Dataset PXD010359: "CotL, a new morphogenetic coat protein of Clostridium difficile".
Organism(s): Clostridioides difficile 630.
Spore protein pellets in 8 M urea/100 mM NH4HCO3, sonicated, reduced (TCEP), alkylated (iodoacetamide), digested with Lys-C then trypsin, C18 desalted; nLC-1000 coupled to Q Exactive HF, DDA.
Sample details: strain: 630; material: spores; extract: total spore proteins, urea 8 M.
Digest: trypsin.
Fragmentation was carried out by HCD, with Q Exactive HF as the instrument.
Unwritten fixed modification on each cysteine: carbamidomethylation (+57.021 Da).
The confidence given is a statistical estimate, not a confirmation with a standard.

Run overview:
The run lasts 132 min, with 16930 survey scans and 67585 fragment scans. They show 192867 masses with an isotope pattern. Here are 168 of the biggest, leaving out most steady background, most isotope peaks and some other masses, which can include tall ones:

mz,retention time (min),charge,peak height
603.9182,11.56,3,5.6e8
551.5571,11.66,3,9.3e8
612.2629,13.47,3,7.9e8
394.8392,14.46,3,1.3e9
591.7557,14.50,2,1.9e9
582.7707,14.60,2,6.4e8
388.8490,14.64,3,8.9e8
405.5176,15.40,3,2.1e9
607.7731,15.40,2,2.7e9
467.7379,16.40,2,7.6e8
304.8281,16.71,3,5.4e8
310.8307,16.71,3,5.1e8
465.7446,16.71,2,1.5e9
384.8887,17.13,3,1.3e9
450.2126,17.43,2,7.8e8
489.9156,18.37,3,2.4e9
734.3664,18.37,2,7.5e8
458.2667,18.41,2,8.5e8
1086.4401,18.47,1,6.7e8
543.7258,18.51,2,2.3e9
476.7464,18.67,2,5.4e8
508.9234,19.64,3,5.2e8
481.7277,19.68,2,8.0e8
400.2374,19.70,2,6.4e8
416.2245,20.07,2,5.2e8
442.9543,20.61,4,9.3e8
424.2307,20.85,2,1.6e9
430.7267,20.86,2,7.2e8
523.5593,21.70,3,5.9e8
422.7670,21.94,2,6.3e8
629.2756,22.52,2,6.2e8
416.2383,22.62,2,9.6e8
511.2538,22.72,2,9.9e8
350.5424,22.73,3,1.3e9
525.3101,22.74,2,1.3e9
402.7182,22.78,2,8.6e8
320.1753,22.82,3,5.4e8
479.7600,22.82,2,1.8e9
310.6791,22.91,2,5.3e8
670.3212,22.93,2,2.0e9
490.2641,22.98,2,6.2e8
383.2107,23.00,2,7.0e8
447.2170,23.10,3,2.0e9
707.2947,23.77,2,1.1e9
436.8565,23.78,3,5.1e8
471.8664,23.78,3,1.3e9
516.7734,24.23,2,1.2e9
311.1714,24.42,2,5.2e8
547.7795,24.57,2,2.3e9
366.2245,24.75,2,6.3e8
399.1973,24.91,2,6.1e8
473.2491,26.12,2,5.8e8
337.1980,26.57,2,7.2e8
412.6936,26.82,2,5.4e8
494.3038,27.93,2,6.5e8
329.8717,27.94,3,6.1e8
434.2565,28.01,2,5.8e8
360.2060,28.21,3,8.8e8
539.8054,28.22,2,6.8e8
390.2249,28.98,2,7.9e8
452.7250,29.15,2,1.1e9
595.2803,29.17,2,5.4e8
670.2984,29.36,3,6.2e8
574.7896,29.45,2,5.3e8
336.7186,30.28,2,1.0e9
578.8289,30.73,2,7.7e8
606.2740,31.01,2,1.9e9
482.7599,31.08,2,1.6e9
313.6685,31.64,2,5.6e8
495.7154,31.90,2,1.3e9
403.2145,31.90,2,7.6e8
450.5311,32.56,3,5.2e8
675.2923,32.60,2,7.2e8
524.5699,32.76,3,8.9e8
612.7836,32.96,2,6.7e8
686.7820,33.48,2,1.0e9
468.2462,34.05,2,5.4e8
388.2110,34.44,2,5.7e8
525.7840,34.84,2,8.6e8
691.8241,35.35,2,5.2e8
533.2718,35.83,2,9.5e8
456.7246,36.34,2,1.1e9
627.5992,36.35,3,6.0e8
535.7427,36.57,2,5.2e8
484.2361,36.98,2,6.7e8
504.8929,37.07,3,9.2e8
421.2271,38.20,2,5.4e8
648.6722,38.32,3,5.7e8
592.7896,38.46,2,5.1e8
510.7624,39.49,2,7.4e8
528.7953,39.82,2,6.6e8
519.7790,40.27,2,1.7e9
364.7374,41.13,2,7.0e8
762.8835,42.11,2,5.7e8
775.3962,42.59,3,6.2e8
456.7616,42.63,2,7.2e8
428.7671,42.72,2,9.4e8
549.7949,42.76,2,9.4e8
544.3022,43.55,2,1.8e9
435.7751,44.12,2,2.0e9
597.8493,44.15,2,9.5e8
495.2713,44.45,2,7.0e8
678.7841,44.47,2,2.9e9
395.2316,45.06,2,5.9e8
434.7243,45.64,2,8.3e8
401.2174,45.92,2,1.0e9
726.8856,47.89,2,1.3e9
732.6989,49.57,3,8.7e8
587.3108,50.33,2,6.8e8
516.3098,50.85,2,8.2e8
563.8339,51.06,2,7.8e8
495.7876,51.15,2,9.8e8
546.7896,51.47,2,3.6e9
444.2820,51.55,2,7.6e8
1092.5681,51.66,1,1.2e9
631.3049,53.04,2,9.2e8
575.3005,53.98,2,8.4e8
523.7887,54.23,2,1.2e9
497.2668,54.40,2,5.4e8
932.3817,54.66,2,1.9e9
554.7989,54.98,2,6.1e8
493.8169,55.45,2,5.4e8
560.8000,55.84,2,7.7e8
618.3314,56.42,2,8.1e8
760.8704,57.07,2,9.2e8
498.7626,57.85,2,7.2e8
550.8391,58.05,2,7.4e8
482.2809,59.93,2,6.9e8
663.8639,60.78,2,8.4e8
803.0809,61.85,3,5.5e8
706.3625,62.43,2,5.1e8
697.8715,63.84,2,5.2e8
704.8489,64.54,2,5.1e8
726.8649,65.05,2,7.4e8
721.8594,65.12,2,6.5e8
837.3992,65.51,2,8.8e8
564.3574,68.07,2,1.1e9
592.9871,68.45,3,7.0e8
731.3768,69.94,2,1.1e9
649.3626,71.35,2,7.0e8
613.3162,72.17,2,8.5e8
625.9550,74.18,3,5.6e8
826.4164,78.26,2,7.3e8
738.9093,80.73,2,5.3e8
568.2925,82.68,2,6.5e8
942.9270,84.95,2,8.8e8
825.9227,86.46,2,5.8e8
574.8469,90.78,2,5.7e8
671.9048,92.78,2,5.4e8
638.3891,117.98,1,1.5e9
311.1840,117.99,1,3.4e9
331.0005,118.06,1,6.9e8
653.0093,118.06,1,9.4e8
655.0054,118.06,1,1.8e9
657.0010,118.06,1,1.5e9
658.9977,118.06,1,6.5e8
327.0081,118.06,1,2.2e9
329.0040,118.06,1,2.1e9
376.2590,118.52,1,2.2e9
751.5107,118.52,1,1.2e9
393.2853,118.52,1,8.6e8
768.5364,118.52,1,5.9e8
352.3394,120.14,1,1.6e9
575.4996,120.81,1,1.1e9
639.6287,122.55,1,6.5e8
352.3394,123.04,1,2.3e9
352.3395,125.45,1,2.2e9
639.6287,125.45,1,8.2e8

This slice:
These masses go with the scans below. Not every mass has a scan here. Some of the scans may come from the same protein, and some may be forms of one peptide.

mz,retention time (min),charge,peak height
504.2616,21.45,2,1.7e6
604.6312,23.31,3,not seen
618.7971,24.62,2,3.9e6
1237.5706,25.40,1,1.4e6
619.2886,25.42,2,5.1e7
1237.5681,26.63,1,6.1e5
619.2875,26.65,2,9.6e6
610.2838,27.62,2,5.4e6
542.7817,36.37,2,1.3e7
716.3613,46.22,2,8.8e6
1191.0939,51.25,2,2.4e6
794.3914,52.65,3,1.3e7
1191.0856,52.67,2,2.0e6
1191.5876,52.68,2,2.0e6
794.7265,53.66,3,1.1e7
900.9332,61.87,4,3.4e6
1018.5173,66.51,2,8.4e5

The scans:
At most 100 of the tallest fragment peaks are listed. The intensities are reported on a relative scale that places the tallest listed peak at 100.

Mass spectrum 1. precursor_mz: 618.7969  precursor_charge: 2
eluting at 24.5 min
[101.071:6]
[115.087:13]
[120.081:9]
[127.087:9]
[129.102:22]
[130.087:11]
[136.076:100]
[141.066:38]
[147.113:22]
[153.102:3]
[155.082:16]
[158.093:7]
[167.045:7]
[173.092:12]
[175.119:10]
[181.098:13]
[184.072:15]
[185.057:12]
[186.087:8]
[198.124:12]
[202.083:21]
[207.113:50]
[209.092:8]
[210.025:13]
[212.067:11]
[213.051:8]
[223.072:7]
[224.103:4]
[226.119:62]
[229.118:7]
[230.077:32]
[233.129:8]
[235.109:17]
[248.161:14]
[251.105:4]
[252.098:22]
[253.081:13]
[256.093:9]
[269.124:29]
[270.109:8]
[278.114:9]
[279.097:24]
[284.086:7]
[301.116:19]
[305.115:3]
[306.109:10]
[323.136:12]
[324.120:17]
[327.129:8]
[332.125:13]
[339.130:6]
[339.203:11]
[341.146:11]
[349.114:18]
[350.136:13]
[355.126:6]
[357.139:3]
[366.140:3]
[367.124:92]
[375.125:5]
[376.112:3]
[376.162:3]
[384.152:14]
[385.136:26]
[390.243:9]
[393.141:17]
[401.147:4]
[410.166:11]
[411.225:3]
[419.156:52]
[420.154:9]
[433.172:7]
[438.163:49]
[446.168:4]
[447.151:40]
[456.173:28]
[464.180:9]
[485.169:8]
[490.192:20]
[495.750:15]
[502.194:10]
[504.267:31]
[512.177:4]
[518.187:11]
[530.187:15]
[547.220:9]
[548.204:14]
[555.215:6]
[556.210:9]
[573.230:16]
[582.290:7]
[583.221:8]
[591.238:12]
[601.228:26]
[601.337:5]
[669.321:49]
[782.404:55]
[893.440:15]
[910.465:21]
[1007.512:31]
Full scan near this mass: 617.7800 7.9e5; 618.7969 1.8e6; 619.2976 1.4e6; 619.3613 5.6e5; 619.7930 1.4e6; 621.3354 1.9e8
Fragment ions: y1 = 147.113, y2 = 248.161, y3 = 411.225, y5 = 582.290, y6 = 669.321, y7 = 782.404, y8 = 910.465, y9 = 1007.512, y9^2 = 504.267, b2 = 230.077, b3 = 327.129, y1-H2O = 129.102, y1-NH3 = 130.087, y8-NH3 = 893.440, y9-NH3^2 = 495.750, b2-H2O = 212.067, b2-NH3 = 213.051, b4-NH3 = 438.163, a2 = 202.083, PQI internal = 339.203, DPQ internal = 341.146, imm(Q) = 101.071, imm(Y) = 136.076
Putative IDs:
  NDPQISNGYTK, firm
Protein: Spore coat assembly asparagine-rich protein (CD630_03110, Q18D54)

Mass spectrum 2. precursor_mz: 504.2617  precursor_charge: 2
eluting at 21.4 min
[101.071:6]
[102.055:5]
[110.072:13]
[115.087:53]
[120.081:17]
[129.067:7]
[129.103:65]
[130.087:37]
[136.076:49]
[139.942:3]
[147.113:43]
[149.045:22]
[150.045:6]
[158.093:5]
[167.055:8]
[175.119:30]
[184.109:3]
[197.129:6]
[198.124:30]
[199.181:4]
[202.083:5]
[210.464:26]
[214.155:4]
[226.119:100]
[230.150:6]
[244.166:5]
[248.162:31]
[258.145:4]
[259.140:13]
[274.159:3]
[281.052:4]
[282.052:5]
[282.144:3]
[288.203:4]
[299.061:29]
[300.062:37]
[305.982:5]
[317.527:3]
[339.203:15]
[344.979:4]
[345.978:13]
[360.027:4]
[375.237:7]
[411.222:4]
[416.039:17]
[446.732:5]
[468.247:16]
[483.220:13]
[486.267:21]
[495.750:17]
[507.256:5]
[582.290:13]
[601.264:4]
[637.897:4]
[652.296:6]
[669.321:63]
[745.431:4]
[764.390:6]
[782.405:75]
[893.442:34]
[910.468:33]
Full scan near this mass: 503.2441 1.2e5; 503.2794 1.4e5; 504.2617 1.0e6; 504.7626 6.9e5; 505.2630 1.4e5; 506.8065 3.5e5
Compared with scan 1, the neutral mass is about 229.07 Da lighter. Recurring here: scan 1's y1, y2, y3, y5, y6, y7 and y8.
Fragment ions: y1 = 147.113, y2 = 248.162, y3 = 411.222, y4 = 468.247, y5 = 582.290, y6 = 669.321, y7 = 782.405, y8 = 910.468, b2 = 226.119, b3 = 339.203, y1-H2O = 129.103, y1-NH3 = 130.087, y2-H2O = 230.150, y6-NH3 = 652.296, y7-H2O = 764.390, y8-NH3 = 893.442, y8-H2O^2 = 446.732, a2 = 198.124, precursor-NH3^2 = 495.750, SN internal = 202.083, imm(Q) = 101.071, imm(Y) = 136.076
Putative IDs:
  PQISNGYTK, firm
Protein: Spore coat assembly asparagine-rich protein (CD630_03110, Q18D54)

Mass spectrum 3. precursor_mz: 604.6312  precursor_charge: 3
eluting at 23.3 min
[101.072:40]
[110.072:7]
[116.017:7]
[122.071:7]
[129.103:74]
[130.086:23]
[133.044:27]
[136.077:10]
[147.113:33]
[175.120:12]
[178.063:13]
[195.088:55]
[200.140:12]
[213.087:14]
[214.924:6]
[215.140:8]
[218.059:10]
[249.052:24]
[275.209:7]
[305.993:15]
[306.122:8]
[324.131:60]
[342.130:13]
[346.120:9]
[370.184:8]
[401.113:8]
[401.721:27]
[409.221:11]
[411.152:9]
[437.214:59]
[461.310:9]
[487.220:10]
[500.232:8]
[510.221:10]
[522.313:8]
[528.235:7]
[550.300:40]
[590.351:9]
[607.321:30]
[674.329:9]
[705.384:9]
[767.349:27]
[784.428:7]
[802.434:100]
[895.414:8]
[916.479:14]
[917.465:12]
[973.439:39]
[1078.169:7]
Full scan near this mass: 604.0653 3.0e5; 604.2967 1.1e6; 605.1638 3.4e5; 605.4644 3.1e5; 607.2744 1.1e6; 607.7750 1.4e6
Fragment ions: y1 = 147.113, y2 = 275.209, y4 = 461.310, y5 = 590.351, y6 = 705.384, y7 = 802.434, y7^2 = 401.721, y8 = 916.479, b2 = 195.088, b3 = 324.131, b4 = 437.214, b5 = 550.300, b6 = 607.321, b7 = 767.349, b8 = 895.414, y1-H2O = 129.103, y1-NH3 = 130.086, y7-H2O = 784.428, b3-H2O = 306.122, a4 = 409.221, PD internal = 213.087, GC internal = 218.059, PDE internal = 342.130, GCQ internal = 346.120, PDESV internal = 528.235, imm(Q) = 101.072, imm(H) = 110.072, imm(C(cam)) = 133.044
Putative IDs:
  GHEIIGCQNPDESVKK at M+1, firm
Protein: Phosphate butyryltransferase (Phosphotransbutyrylase) (ptb2, Q182B1)

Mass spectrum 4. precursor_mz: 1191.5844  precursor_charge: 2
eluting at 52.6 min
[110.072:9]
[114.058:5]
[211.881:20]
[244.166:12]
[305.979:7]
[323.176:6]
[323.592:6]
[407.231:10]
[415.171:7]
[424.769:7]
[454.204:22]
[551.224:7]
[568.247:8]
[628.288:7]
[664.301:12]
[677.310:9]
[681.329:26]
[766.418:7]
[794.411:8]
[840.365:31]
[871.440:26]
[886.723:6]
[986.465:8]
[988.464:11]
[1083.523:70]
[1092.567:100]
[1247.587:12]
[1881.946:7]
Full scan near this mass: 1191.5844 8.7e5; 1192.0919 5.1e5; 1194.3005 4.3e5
Fragment ions: y2 = 244.166, y3 = 407.231, y7 = 871.440, y8 = 986.465, y9 = 1083.523, b6 = 681.329, b7 = 794.411, b6-NH3 = 664.301, a7 = 766.418, NHY internal = 415.171, PNNQ internal = 454.204, PNNQN internal = 568.247, imm(H) = 110.072
Putative IDs:
  IPNNQNINNLYPN[Deamidated]NVNHYPK at M+1, fair
Protein: Spore coat assembly asparagine-rich protein (CD630_03110, Q18D54), if the peptide is right

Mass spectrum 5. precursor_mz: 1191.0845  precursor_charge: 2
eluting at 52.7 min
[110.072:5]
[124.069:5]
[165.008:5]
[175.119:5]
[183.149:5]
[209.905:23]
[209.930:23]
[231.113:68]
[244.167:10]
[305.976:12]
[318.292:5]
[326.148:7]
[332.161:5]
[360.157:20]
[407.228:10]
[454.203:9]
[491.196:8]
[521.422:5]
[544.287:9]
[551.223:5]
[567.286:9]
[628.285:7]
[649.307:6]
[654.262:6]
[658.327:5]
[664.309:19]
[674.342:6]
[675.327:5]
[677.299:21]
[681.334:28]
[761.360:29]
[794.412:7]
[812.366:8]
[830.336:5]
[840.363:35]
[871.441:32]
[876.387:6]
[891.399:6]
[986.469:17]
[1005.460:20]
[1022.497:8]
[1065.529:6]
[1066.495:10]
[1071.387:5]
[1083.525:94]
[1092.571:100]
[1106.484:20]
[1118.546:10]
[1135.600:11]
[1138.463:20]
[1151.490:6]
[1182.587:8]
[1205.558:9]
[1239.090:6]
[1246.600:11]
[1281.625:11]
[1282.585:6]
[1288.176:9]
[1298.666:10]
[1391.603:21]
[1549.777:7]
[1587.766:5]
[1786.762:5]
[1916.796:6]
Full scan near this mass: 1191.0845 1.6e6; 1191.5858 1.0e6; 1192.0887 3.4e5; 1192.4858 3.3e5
Fragment ions: y2 = 244.167, y3 = 407.228, y4 = 544.287, y5 = 658.327, y7 = 871.441, y8 = 986.469, y9 = 1083.525, y10 = 1246.600, y13 = 1587.766, b5 = 567.286, b6 = 681.334, b7 = 794.412, b9 = 1022.497, b10 = 1135.600, b11 = 1298.666, y9-NH3 = 1066.495, b6-NH3 = 664.309, b9-NH3 = 1005.460, b10-NH3 = 1118.546, b11-NH3 = 1281.625, a2 = 183.149, precursor-NH3^2 = 1182.587, PNN internal = 326.148, PNNQ internal = 454.203, PN[Deamidated]NVNH internal = 677.299, imm(H) = 110.072
Putative IDs:
  IPNNQNINNLYPN[Deamidated]NVNHYPK, good
Protein: Spore coat assembly asparagine-rich protein (CD630_03110, Q18D54)

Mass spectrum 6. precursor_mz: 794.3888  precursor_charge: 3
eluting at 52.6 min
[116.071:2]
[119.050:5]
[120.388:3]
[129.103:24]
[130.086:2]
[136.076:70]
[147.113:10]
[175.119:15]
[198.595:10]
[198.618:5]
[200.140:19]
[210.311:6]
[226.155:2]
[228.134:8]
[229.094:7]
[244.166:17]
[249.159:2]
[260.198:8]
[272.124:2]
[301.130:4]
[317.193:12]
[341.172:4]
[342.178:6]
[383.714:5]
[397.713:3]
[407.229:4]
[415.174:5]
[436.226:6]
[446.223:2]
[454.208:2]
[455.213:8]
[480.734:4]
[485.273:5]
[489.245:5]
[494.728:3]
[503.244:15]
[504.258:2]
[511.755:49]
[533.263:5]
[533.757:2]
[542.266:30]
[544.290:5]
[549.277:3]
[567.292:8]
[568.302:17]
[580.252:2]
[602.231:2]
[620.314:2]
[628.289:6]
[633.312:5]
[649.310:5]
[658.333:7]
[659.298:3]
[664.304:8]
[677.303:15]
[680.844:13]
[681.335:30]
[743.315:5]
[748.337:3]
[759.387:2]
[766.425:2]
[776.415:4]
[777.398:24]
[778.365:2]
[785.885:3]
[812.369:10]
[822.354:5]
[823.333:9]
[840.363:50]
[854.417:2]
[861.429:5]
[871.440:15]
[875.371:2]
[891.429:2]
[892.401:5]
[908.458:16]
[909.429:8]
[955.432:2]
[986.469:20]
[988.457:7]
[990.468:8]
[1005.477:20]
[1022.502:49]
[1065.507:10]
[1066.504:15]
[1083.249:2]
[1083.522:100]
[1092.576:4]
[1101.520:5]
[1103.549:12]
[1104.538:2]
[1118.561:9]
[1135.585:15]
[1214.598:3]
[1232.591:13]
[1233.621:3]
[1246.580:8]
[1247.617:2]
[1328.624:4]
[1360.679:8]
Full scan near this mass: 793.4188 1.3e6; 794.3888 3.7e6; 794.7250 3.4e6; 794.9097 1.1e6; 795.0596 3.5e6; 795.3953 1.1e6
The same neutral mass as scan 5, in a different charge state and at about the same time. The peaks in common include that scan's y2, y3, y4, y5, y7, y8, y9 and y10.
Fragment ions: y1 = 147.113, y2 = 244.166, y3 = 407.229, y4 = 544.290, y5 = 658.333, y7 = 871.440, y7^2 = 436.226, y8 = 986.469, y9 = 1083.522, y9^2 = 542.266, y10 = 1246.580, b5 = 567.292, b6 = 681.335, b8 = 908.458, b9 = 1022.502, b10 = 1135.585, y1-H2O = 129.103, y1-NH3 = 130.086, y2-H2O = 226.155, y7-NH3 = 854.417, y9-NH3 = 1066.504, y9-NH3^2 = 533.757, b5-H2O = 549.277, b6-NH3 = 664.304, b8-NH3 = 891.429, b9-NH3 = 1005.477, b10-NH3 = 1118.561, NI-CO internal = 200.140, NI internal = 228.134, NN internal = 229.094, HY internal = 301.130, NIN internal = 342.178, NHY internal = 415.174, PNNQ internal = 454.208, PN[Deamidated]NVNH internal = 677.303, imm(Y) = 136.076
Putative IDs:
  IPNNQNINNLYPN[Deamidated]NVNHYPK, good
  PINNQNINNLYPN[Deamidated]NVNHYPK, speculative
Protein: Spore coat assembly asparagine-rich protein (CD630_03110, Q18D54)

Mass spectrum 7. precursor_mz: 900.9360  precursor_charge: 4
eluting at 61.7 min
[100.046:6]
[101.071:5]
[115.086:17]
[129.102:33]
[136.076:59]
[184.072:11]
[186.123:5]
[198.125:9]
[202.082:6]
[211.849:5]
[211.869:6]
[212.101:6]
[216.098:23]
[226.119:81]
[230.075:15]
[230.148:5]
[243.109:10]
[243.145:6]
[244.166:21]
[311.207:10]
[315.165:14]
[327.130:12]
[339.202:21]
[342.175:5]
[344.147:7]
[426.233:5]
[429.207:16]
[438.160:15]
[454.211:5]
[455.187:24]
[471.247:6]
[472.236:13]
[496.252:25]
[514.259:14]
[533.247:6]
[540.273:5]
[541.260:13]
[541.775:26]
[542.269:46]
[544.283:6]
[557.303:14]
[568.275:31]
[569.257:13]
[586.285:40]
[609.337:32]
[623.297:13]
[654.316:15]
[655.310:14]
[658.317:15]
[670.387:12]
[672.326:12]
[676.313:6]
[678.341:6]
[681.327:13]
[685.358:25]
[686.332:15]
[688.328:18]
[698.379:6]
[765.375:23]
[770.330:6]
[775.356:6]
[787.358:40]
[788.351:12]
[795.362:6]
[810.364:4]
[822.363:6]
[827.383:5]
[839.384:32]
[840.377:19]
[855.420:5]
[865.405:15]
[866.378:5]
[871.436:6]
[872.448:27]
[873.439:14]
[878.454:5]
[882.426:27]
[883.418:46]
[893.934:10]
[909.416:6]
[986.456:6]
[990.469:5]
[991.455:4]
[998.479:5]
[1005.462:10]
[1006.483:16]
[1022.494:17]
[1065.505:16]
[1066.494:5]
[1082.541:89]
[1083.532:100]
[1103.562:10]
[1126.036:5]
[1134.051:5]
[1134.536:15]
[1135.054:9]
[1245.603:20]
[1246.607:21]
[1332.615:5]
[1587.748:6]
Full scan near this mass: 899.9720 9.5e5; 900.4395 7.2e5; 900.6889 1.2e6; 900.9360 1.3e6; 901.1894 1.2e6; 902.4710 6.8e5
Fragment ions: y2 = 244.166, y4 = 544.283, y7 = 871.436, y9 = 1082.541, y9^2 = 541.775, y10 = 1245.603, y10^2 = 623.297, y19^2 = 1134.051, b2 = 230.075, b3 = 327.130, b4 = 455.187, b5 = 568.275, b6 = 655.310, b7 = 770.330, y1-H2O = 129.102, y9-NH3 = 1065.505, b4-NH3 = 438.160, b12-NH3^2 = 658.317, b18-NH3^2 = 998.479, b28-H2O^2 = 1587.748, a2 = 202.082, PQI internal = 339.202, NIN internal = 342.175, PQIS internal = 426.233, PQISN[Deamidated] internal = 541.260, PNNVNH internal = 676.313, PNNQNI internal = 681.327, imm(Q) = 101.071, imm(Y) = 136.076, y10 iso1 = 1246.607
Putative IDs:
  NDPQISN[Deamidated]GYTKIPNNQNINNLYPNNVNHYPK at M+2, tentative
  NDPQISNGYTKIPNNQNIN[Deamidated]NLYPNNVNHYPK at M+2, speculative
  NDPQISNGYTKIPNNQNINN[Deamidated]LYPNNVNHYPK at M+2, speculative
Protein: Spore coat assembly asparagine-rich protein (CD630_03110, Q18D54), if the peptide is right

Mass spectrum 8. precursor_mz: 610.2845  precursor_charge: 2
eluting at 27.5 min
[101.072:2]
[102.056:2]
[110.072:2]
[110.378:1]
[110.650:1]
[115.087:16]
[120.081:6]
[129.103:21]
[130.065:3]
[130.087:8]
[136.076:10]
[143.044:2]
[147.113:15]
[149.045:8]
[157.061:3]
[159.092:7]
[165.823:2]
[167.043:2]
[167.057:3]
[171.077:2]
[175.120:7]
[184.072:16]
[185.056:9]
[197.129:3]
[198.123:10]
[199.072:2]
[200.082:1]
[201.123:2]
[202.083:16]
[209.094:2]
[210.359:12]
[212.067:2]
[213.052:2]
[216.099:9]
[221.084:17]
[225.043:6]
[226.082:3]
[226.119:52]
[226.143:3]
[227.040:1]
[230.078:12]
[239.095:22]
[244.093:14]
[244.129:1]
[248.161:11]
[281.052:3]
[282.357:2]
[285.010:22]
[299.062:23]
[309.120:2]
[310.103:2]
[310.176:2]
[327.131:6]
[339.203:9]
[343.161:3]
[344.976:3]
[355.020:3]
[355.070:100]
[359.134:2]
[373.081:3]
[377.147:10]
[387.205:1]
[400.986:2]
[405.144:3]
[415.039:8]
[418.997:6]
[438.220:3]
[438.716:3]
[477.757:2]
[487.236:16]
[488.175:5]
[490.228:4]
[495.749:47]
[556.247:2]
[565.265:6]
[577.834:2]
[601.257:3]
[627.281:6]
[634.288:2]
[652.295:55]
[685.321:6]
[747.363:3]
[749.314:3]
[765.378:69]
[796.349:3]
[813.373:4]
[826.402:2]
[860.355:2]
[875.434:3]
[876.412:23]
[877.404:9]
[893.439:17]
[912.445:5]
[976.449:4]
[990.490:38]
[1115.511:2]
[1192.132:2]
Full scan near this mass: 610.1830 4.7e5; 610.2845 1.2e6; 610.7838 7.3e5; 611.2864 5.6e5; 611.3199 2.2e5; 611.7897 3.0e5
Compared with scan 1, the neutral mass is about 17.02 Da lighter. Recurring here: scan 1's b2, b3, y1 and y2. Shifted by that mass: that scan's y5 to 565.265, y6 to 652.295, y7 to 765.378, y8 to 893.439, y9 to 990.490.
Fragment ions: y1 = 147.113, y2 = 248.161, y5 = 565.265, y6 = 652.295, y7 = 765.378, y8 = 893.439, y9 = 990.490, y9^2 = 495.749, b2 = 230.078, b3 = 327.131, y1-H2O = 129.103, y1-NH3 = 130.087, y6-H2O = 634.288, y7-H2O = 747.363, y8-H2O = 875.434, y8-NH3 = 876.412, y8-H2O^2 = 438.220, y9-NH3^2 = 487.236, b2-H2O = 212.067, b2-NH3 = 213.052, b3-H2O = 309.120, b3-NH3 = 310.103, a2 = 202.083, SN[Ammonia-loss]-CO internal = 157.061, SN[Ammonia-loss] internal = 185.056, PQ-CO internal = 198.123, IS internal = 201.123, PQ internal = 226.119, PQI internal = 339.203, SN[Ammonia-loss]GY internal = 405.144, imm(Q) = 101.072, imm(Y) = 136.076
Putative IDs:
  NDPQISN[Ammonia-loss]GYTK, fair
Protein: Spore coat assembly asparagine-rich protein (CD630_03110, Q18D54), if the peptide is right

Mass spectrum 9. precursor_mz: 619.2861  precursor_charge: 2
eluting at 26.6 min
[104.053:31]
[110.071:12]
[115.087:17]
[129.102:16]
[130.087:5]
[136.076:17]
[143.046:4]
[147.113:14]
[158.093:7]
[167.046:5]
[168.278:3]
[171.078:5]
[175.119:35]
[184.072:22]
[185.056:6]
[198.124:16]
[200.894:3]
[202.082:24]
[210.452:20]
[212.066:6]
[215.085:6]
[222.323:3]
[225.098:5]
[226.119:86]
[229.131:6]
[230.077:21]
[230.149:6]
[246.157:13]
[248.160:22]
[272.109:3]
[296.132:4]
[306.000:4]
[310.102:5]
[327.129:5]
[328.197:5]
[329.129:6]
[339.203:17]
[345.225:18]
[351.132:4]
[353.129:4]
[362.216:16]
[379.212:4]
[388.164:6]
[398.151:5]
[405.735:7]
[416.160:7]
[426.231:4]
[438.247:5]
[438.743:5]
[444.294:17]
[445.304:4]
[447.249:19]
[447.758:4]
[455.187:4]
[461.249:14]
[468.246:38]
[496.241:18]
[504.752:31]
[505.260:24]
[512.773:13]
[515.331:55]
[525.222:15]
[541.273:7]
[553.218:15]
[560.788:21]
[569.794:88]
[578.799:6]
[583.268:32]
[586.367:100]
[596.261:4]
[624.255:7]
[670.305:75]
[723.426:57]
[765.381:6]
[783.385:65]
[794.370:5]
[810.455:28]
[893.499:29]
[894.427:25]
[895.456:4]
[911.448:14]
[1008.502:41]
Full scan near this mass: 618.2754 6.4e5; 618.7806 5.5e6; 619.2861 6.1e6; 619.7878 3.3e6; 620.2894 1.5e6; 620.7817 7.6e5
Relative to scan 1, this peptide measures about 0.98 Da heavier. Shared peaks include scan 1's b2, b3, y1 and y2. Moved by the same mass: that scan's y5 to 583.268, y6 to 670.305, y7 to 783.385, y8 to 911.448, y9 to 1008.502.
Fragment ions: y1 = 147.113, y2 = 248.160, y4 = 468.246, y5 = 583.268, y6 = 670.305, y7 = 783.385, y8 = 911.448, y9 = 1008.502, y9^2 = 504.752, b2 = 230.077, b3 = 327.129, b4 = 455.187, y1-H2O = 129.102, y1-NH3 = 130.087, y2-H2O = 230.149, y7-H2O = 765.381, y8-NH3 = 894.427, y9-NH3^2 = 496.241, b2-H2O = 212.066, b3-NH3 = 310.102, a2 = 202.082, PQI internal = 339.203, imm(Y) = 136.076
Putative IDs:
  NDPQISN[Deamidated]GYTK, firm
Protein: Spore coat assembly asparagine-rich protein (CD630_03110, Q18D54)

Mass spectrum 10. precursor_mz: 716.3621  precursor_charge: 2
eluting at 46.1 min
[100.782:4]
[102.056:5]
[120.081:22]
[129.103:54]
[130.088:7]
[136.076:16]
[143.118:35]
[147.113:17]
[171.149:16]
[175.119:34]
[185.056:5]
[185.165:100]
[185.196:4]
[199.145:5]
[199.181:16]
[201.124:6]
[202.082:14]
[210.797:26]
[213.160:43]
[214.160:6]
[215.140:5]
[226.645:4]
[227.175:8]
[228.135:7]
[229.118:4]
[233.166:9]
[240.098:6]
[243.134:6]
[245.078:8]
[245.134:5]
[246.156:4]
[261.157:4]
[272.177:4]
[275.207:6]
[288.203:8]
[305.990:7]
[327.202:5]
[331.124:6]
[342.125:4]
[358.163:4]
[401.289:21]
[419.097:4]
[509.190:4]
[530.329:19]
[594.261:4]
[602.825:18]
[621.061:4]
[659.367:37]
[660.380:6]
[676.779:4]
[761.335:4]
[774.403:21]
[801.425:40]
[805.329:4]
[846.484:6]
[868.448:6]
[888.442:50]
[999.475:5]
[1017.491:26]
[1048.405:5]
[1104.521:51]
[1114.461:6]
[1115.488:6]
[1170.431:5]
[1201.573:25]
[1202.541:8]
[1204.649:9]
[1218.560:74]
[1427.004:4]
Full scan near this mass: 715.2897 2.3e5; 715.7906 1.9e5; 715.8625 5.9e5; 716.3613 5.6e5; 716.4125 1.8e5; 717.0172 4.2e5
Fragment ions: nothing assigned
Putative IDs: not identified

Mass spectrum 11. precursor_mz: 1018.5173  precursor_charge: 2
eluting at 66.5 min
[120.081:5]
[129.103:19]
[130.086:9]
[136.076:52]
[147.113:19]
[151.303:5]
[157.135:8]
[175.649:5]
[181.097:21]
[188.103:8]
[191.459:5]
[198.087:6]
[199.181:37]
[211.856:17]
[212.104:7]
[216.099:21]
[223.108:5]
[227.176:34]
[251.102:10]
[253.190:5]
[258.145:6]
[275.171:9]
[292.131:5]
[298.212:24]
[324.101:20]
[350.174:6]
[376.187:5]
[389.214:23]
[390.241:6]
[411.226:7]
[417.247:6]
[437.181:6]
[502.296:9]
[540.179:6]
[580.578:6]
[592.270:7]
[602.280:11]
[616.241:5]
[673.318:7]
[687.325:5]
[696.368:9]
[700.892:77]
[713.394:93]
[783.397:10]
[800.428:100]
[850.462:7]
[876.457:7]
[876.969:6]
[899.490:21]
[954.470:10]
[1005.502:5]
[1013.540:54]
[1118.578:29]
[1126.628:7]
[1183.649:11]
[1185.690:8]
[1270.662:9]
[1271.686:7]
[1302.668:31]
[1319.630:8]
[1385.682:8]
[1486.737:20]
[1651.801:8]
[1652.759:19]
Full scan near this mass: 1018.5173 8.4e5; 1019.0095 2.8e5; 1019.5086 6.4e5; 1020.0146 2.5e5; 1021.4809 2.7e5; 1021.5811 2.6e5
Fragment ions: y1 = 147.113, y2 = 275.171, y3 = 389.214, y4 = 502.296, y6 = 713.394, y7 = 800.428, y8 = 899.490, y9 = 1013.540, y10 = 1126.628, y11 = 1183.649, y12 = 1270.662, y13 = 1385.682, y14 = 1486.737, b2 = 227.176, b3 = 390.241, y1-H2O = 129.103, y1-NH3 = 130.086, y2-NH3 = 258.145, y6-NH3 = 696.368, y7-NH3 = 783.397, a2 = 199.181, PN internal = 212.104, YC internal = 324.101, YCTD internal = 540.179, imm(Y) = 136.076
Putative IDs:
  LLYCTDSGINVSPNLNQK, good
Protein: Phosphate butyryltransferase (Phosphotransbutyrylase) (ptb2, Q182B1)

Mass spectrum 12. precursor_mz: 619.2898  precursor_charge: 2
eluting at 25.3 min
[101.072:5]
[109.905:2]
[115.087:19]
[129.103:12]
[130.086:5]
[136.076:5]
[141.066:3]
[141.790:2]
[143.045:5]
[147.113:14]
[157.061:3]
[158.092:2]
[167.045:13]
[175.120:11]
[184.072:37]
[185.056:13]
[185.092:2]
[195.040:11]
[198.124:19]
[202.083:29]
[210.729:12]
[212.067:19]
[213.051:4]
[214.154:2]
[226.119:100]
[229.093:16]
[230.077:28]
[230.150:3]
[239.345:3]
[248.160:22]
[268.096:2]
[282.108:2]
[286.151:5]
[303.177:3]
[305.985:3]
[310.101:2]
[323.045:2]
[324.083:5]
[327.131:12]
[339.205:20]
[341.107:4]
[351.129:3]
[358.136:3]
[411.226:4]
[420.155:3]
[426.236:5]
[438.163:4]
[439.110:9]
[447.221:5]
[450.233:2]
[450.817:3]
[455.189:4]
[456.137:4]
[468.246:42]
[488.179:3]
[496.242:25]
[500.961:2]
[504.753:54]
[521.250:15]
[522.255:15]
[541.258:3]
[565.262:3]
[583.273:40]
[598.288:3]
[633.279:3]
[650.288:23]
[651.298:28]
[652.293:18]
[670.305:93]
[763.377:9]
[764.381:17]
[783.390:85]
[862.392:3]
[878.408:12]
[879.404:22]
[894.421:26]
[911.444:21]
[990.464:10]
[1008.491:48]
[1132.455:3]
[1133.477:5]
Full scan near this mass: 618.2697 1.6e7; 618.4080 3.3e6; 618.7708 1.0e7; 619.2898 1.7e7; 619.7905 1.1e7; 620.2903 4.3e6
The same precursor as scan 9. Recurring here: scan 9's y1, y2, y4, y5, y6, y7, y8 and y9^2.
Fragment ions: y1 = 147.113, y2 = 248.160, y3 = 411.226, y4 = 468.246, y5 = 583.273, y6 = 670.305, y7 = 783.390, y8 = 911.444, y9^2 = 504.753, b2 = 230.077, b3 = 327.131, b4 = 455.189, y1-H2O = 129.103, y1-NH3 = 130.086, y2-H2O = 230.150, y4-H2O = 450.233, y5-H2O = 565.262, y6-H2O = 652.293, y8-NH3 = 894.421, y8-H2O^2 = 447.221, y9-NH3^2 = 496.242, b2-H2O = 212.067, b2-NH3 = 213.051, b3-NH3 = 310.101, b4-NH3 = 438.163, a2 = 202.083, PQ-CO internal = 198.124, PQ internal = 226.119, PQI internal = 339.205, PQIS internal = 426.236, PQISN[Deamidated] internal = 541.258, PQISN[Deamidated]G internal = 598.288, imm(Q) = 101.072, imm(Y) = 136.076
Putative IDs:
  NDPQISN[Deamidated]GYTK, firm
Protein: Spore coat assembly asparagine-rich protein (CD630_03110, Q18D54)

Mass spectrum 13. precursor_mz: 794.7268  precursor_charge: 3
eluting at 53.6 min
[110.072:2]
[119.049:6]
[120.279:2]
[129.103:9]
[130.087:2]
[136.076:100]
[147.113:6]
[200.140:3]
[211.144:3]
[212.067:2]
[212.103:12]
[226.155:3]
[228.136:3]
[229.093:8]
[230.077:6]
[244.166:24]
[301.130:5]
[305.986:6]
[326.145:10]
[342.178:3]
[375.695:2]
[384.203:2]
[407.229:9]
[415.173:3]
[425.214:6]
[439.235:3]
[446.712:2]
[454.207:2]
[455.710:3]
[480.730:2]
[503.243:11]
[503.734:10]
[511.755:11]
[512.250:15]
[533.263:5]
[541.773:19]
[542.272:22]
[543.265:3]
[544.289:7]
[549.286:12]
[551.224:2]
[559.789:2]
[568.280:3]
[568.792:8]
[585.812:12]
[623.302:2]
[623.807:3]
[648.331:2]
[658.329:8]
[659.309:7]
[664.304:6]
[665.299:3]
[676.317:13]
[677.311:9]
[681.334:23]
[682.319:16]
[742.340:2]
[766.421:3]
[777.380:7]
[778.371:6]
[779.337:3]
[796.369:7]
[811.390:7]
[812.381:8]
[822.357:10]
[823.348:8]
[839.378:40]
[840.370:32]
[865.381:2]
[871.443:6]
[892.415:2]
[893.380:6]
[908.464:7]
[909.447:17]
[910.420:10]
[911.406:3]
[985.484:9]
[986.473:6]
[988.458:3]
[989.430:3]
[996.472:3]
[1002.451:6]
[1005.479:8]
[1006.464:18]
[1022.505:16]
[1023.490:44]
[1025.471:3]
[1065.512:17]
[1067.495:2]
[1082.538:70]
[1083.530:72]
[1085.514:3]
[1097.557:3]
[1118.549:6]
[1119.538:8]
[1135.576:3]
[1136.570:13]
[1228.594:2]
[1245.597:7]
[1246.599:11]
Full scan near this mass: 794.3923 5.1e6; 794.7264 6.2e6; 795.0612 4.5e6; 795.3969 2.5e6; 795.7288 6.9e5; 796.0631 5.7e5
Fragment ions: y1 = 147.113, y2 = 244.166, y3 = 407.229, y4 = 544.289, y5 = 658.329, y7 = 871.443, y8 = 985.484, y9 = 1082.538, y9^2 = 541.773, y10 = 1245.597, y10^2 = 623.302, b2 = 211.144, b4 = 439.235, b6 = 682.319, b8 = 909.447, b9 = 1023.490, b10 = 1136.570, y1-H2O = 129.103, y1-NH3 = 130.087, y2-H2O = 226.155, y9-NH3 = 1065.512, y9-NH3^2 = 533.263, b6-H2O = 664.304, b7-H2O = 777.380, b7-NH3 = 778.371, b8-NH3 = 892.415, b9-H2O = 1005.479, b9-NH3 = 1006.464, b10-H2O = 1118.549, b10-NH3 = 1119.538, IN-CO internal = 200.140, PN internal = 212.103, IN internal = 228.136, NN internal = 229.093, HY internal = 301.130, PNN internal = 326.145, INN internal = 342.178, NHY internal = 415.173, PNNV internal = 425.214, PNNQ internal = 454.207, PNNVNH internal = 676.317, imm(H) = 110.072, imm(Y) = 136.076, y9^2 iso1 = 542.272, y10^2 iso1 = 623.807, y10 iso1 = 1246.599
Putative IDs:
  IPNNQN[Deamidated]INNLYPNNVNHYPK at M+1, speculative
  IPNN[Deamidated]QNINNLYPNNVNHYPK at M+1, speculative
  IPN[Deamidated]NQNINNLYPNNVNHYPK at M+1, speculative
  IPNNQ[Deamidated]NINNLYPNNVNHYPK at M+1, speculative
Protein: Spore coat assembly asparagine-rich protein (CD630_03110, Q18D54), if the peptide is right

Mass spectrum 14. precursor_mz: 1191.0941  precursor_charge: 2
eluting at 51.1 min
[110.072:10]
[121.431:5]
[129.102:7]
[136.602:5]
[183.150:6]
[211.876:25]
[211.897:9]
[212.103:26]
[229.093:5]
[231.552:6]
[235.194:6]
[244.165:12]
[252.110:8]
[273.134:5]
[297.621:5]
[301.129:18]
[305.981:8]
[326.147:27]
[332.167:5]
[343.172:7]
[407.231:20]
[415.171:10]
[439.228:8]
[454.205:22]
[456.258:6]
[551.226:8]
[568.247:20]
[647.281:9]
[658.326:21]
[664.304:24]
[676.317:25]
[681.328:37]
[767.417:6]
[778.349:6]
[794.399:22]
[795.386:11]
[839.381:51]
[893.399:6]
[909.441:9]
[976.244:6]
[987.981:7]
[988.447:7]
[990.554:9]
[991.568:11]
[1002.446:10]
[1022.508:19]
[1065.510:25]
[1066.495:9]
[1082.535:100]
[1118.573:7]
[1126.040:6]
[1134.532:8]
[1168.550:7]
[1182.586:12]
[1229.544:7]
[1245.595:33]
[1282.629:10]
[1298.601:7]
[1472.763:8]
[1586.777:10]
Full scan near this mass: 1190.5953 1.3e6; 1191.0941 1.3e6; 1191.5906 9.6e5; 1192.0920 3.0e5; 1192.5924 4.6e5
Fragment ions: y2 = 244.165, y3 = 407.231, y5 = 658.326, y9 = 1082.535, y10 = 1245.595, y13 = 1586.777, b4 = 439.228, b6 = 681.328, y1-H2O = 129.102, y9-NH3 = 1065.510, b6-NH3 = 664.304, a2 = 183.150, PNN internal = 326.147, NHY internal = 415.171, PNNQ internal = 454.205, PNNQN internal = 568.247, PNNVNH internal = 676.317, imm(H) = 110.072
Putative IDs:
  IPNNQNINNLYPNNVNHYPK at M+1, good
Protein: Spore coat assembly asparagine-rich protein (CD630_03110, Q18D54)

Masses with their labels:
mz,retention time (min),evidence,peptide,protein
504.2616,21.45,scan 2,PQISNGYTK,Spore coat assembly asparagine-rich protein (Q18D54)
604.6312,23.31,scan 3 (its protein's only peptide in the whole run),GHEIIGCQNPDESVKK at M+1,ptb2 (rests on one peptide)
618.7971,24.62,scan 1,NDPQISNGYTK,Spore coat assembly asparagine-rich protein (Q18D54)
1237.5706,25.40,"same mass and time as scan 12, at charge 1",NDPQISN[Deamidated]GYTK,Spore coat assembly asparagine-rich protein (Q18D54)
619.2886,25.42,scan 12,NDPQISN[Deamidated]GYTK,Spore coat assembly asparagine-rich protein (Q18D54)
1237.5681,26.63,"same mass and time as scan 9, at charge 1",NDPQISN[Deamidated]GYTK,Spore coat assembly asparagine-rich protein (Q18D54)
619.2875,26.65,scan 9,NDPQISN[Deamidated]GYTK,Spore coat assembly asparagine-rich protein (Q18D54)
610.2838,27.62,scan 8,NDPQISN[Ammonia-loss]GYTK (uncertain),"Spore coat assembly asparagine-rich protein (Q18D54), if the peptide is right"
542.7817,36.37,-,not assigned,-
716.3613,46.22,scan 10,not assigned,-
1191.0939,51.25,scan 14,IPNNQNINNLYPNNVNHYPK at M+1,Spore coat assembly asparagine-rich protein (Q18D54)
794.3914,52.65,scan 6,IPNNQNINNLYPN[Deamidated]NVNHYPK,Spore coat assembly asparagine-rich protein (Q18D54)
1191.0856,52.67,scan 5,IPNNQNINNLYPN[Deamidated]NVNHYPK,Spore coat assembly asparagine-rich protein (Q18D54)
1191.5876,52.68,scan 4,IPNNQNINNLYPN[Deamidated]NVNHYPK at M+1 (uncertain),"Spore coat assembly asparagine-rich protein (Q18D54), if the peptide is right"
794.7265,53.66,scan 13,IPNNQN[Deamidated]INNLYPNNVNHYPK at M+1 (only a guess),"Spore coat assembly asparagine-rich protein (Q18D54), if the peptide is right"
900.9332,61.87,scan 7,NDPQISN[Deamidated]GYTKIPNNQNINNLYPNNVNHYPK at M+2 (uncertain),"Spore coat assembly asparagine-rich protein (Q18D54), if the peptide is right"
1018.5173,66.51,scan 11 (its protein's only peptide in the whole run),LLYCTDSGINVSPNLNQK,ptb2 (rests on one peptide)

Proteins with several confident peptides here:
- Scans 1, 2, 5, 6, 9, 12 and 14: 3 peptides of Spore coat assembly asparagine-rich protein (CD630_03110, Q18D54). These scans cover residues 38-68 of its 282 residues. Scans 4, 7, 8 and 13 may belong here too.
- Scans 3 and 11: 2 peptides of Phosphate butyryltransferase (Phosphotransbutyrylase) (ptb2, Q182B1). These scans cover residues 65-80 and 134-151 of its 297 residues.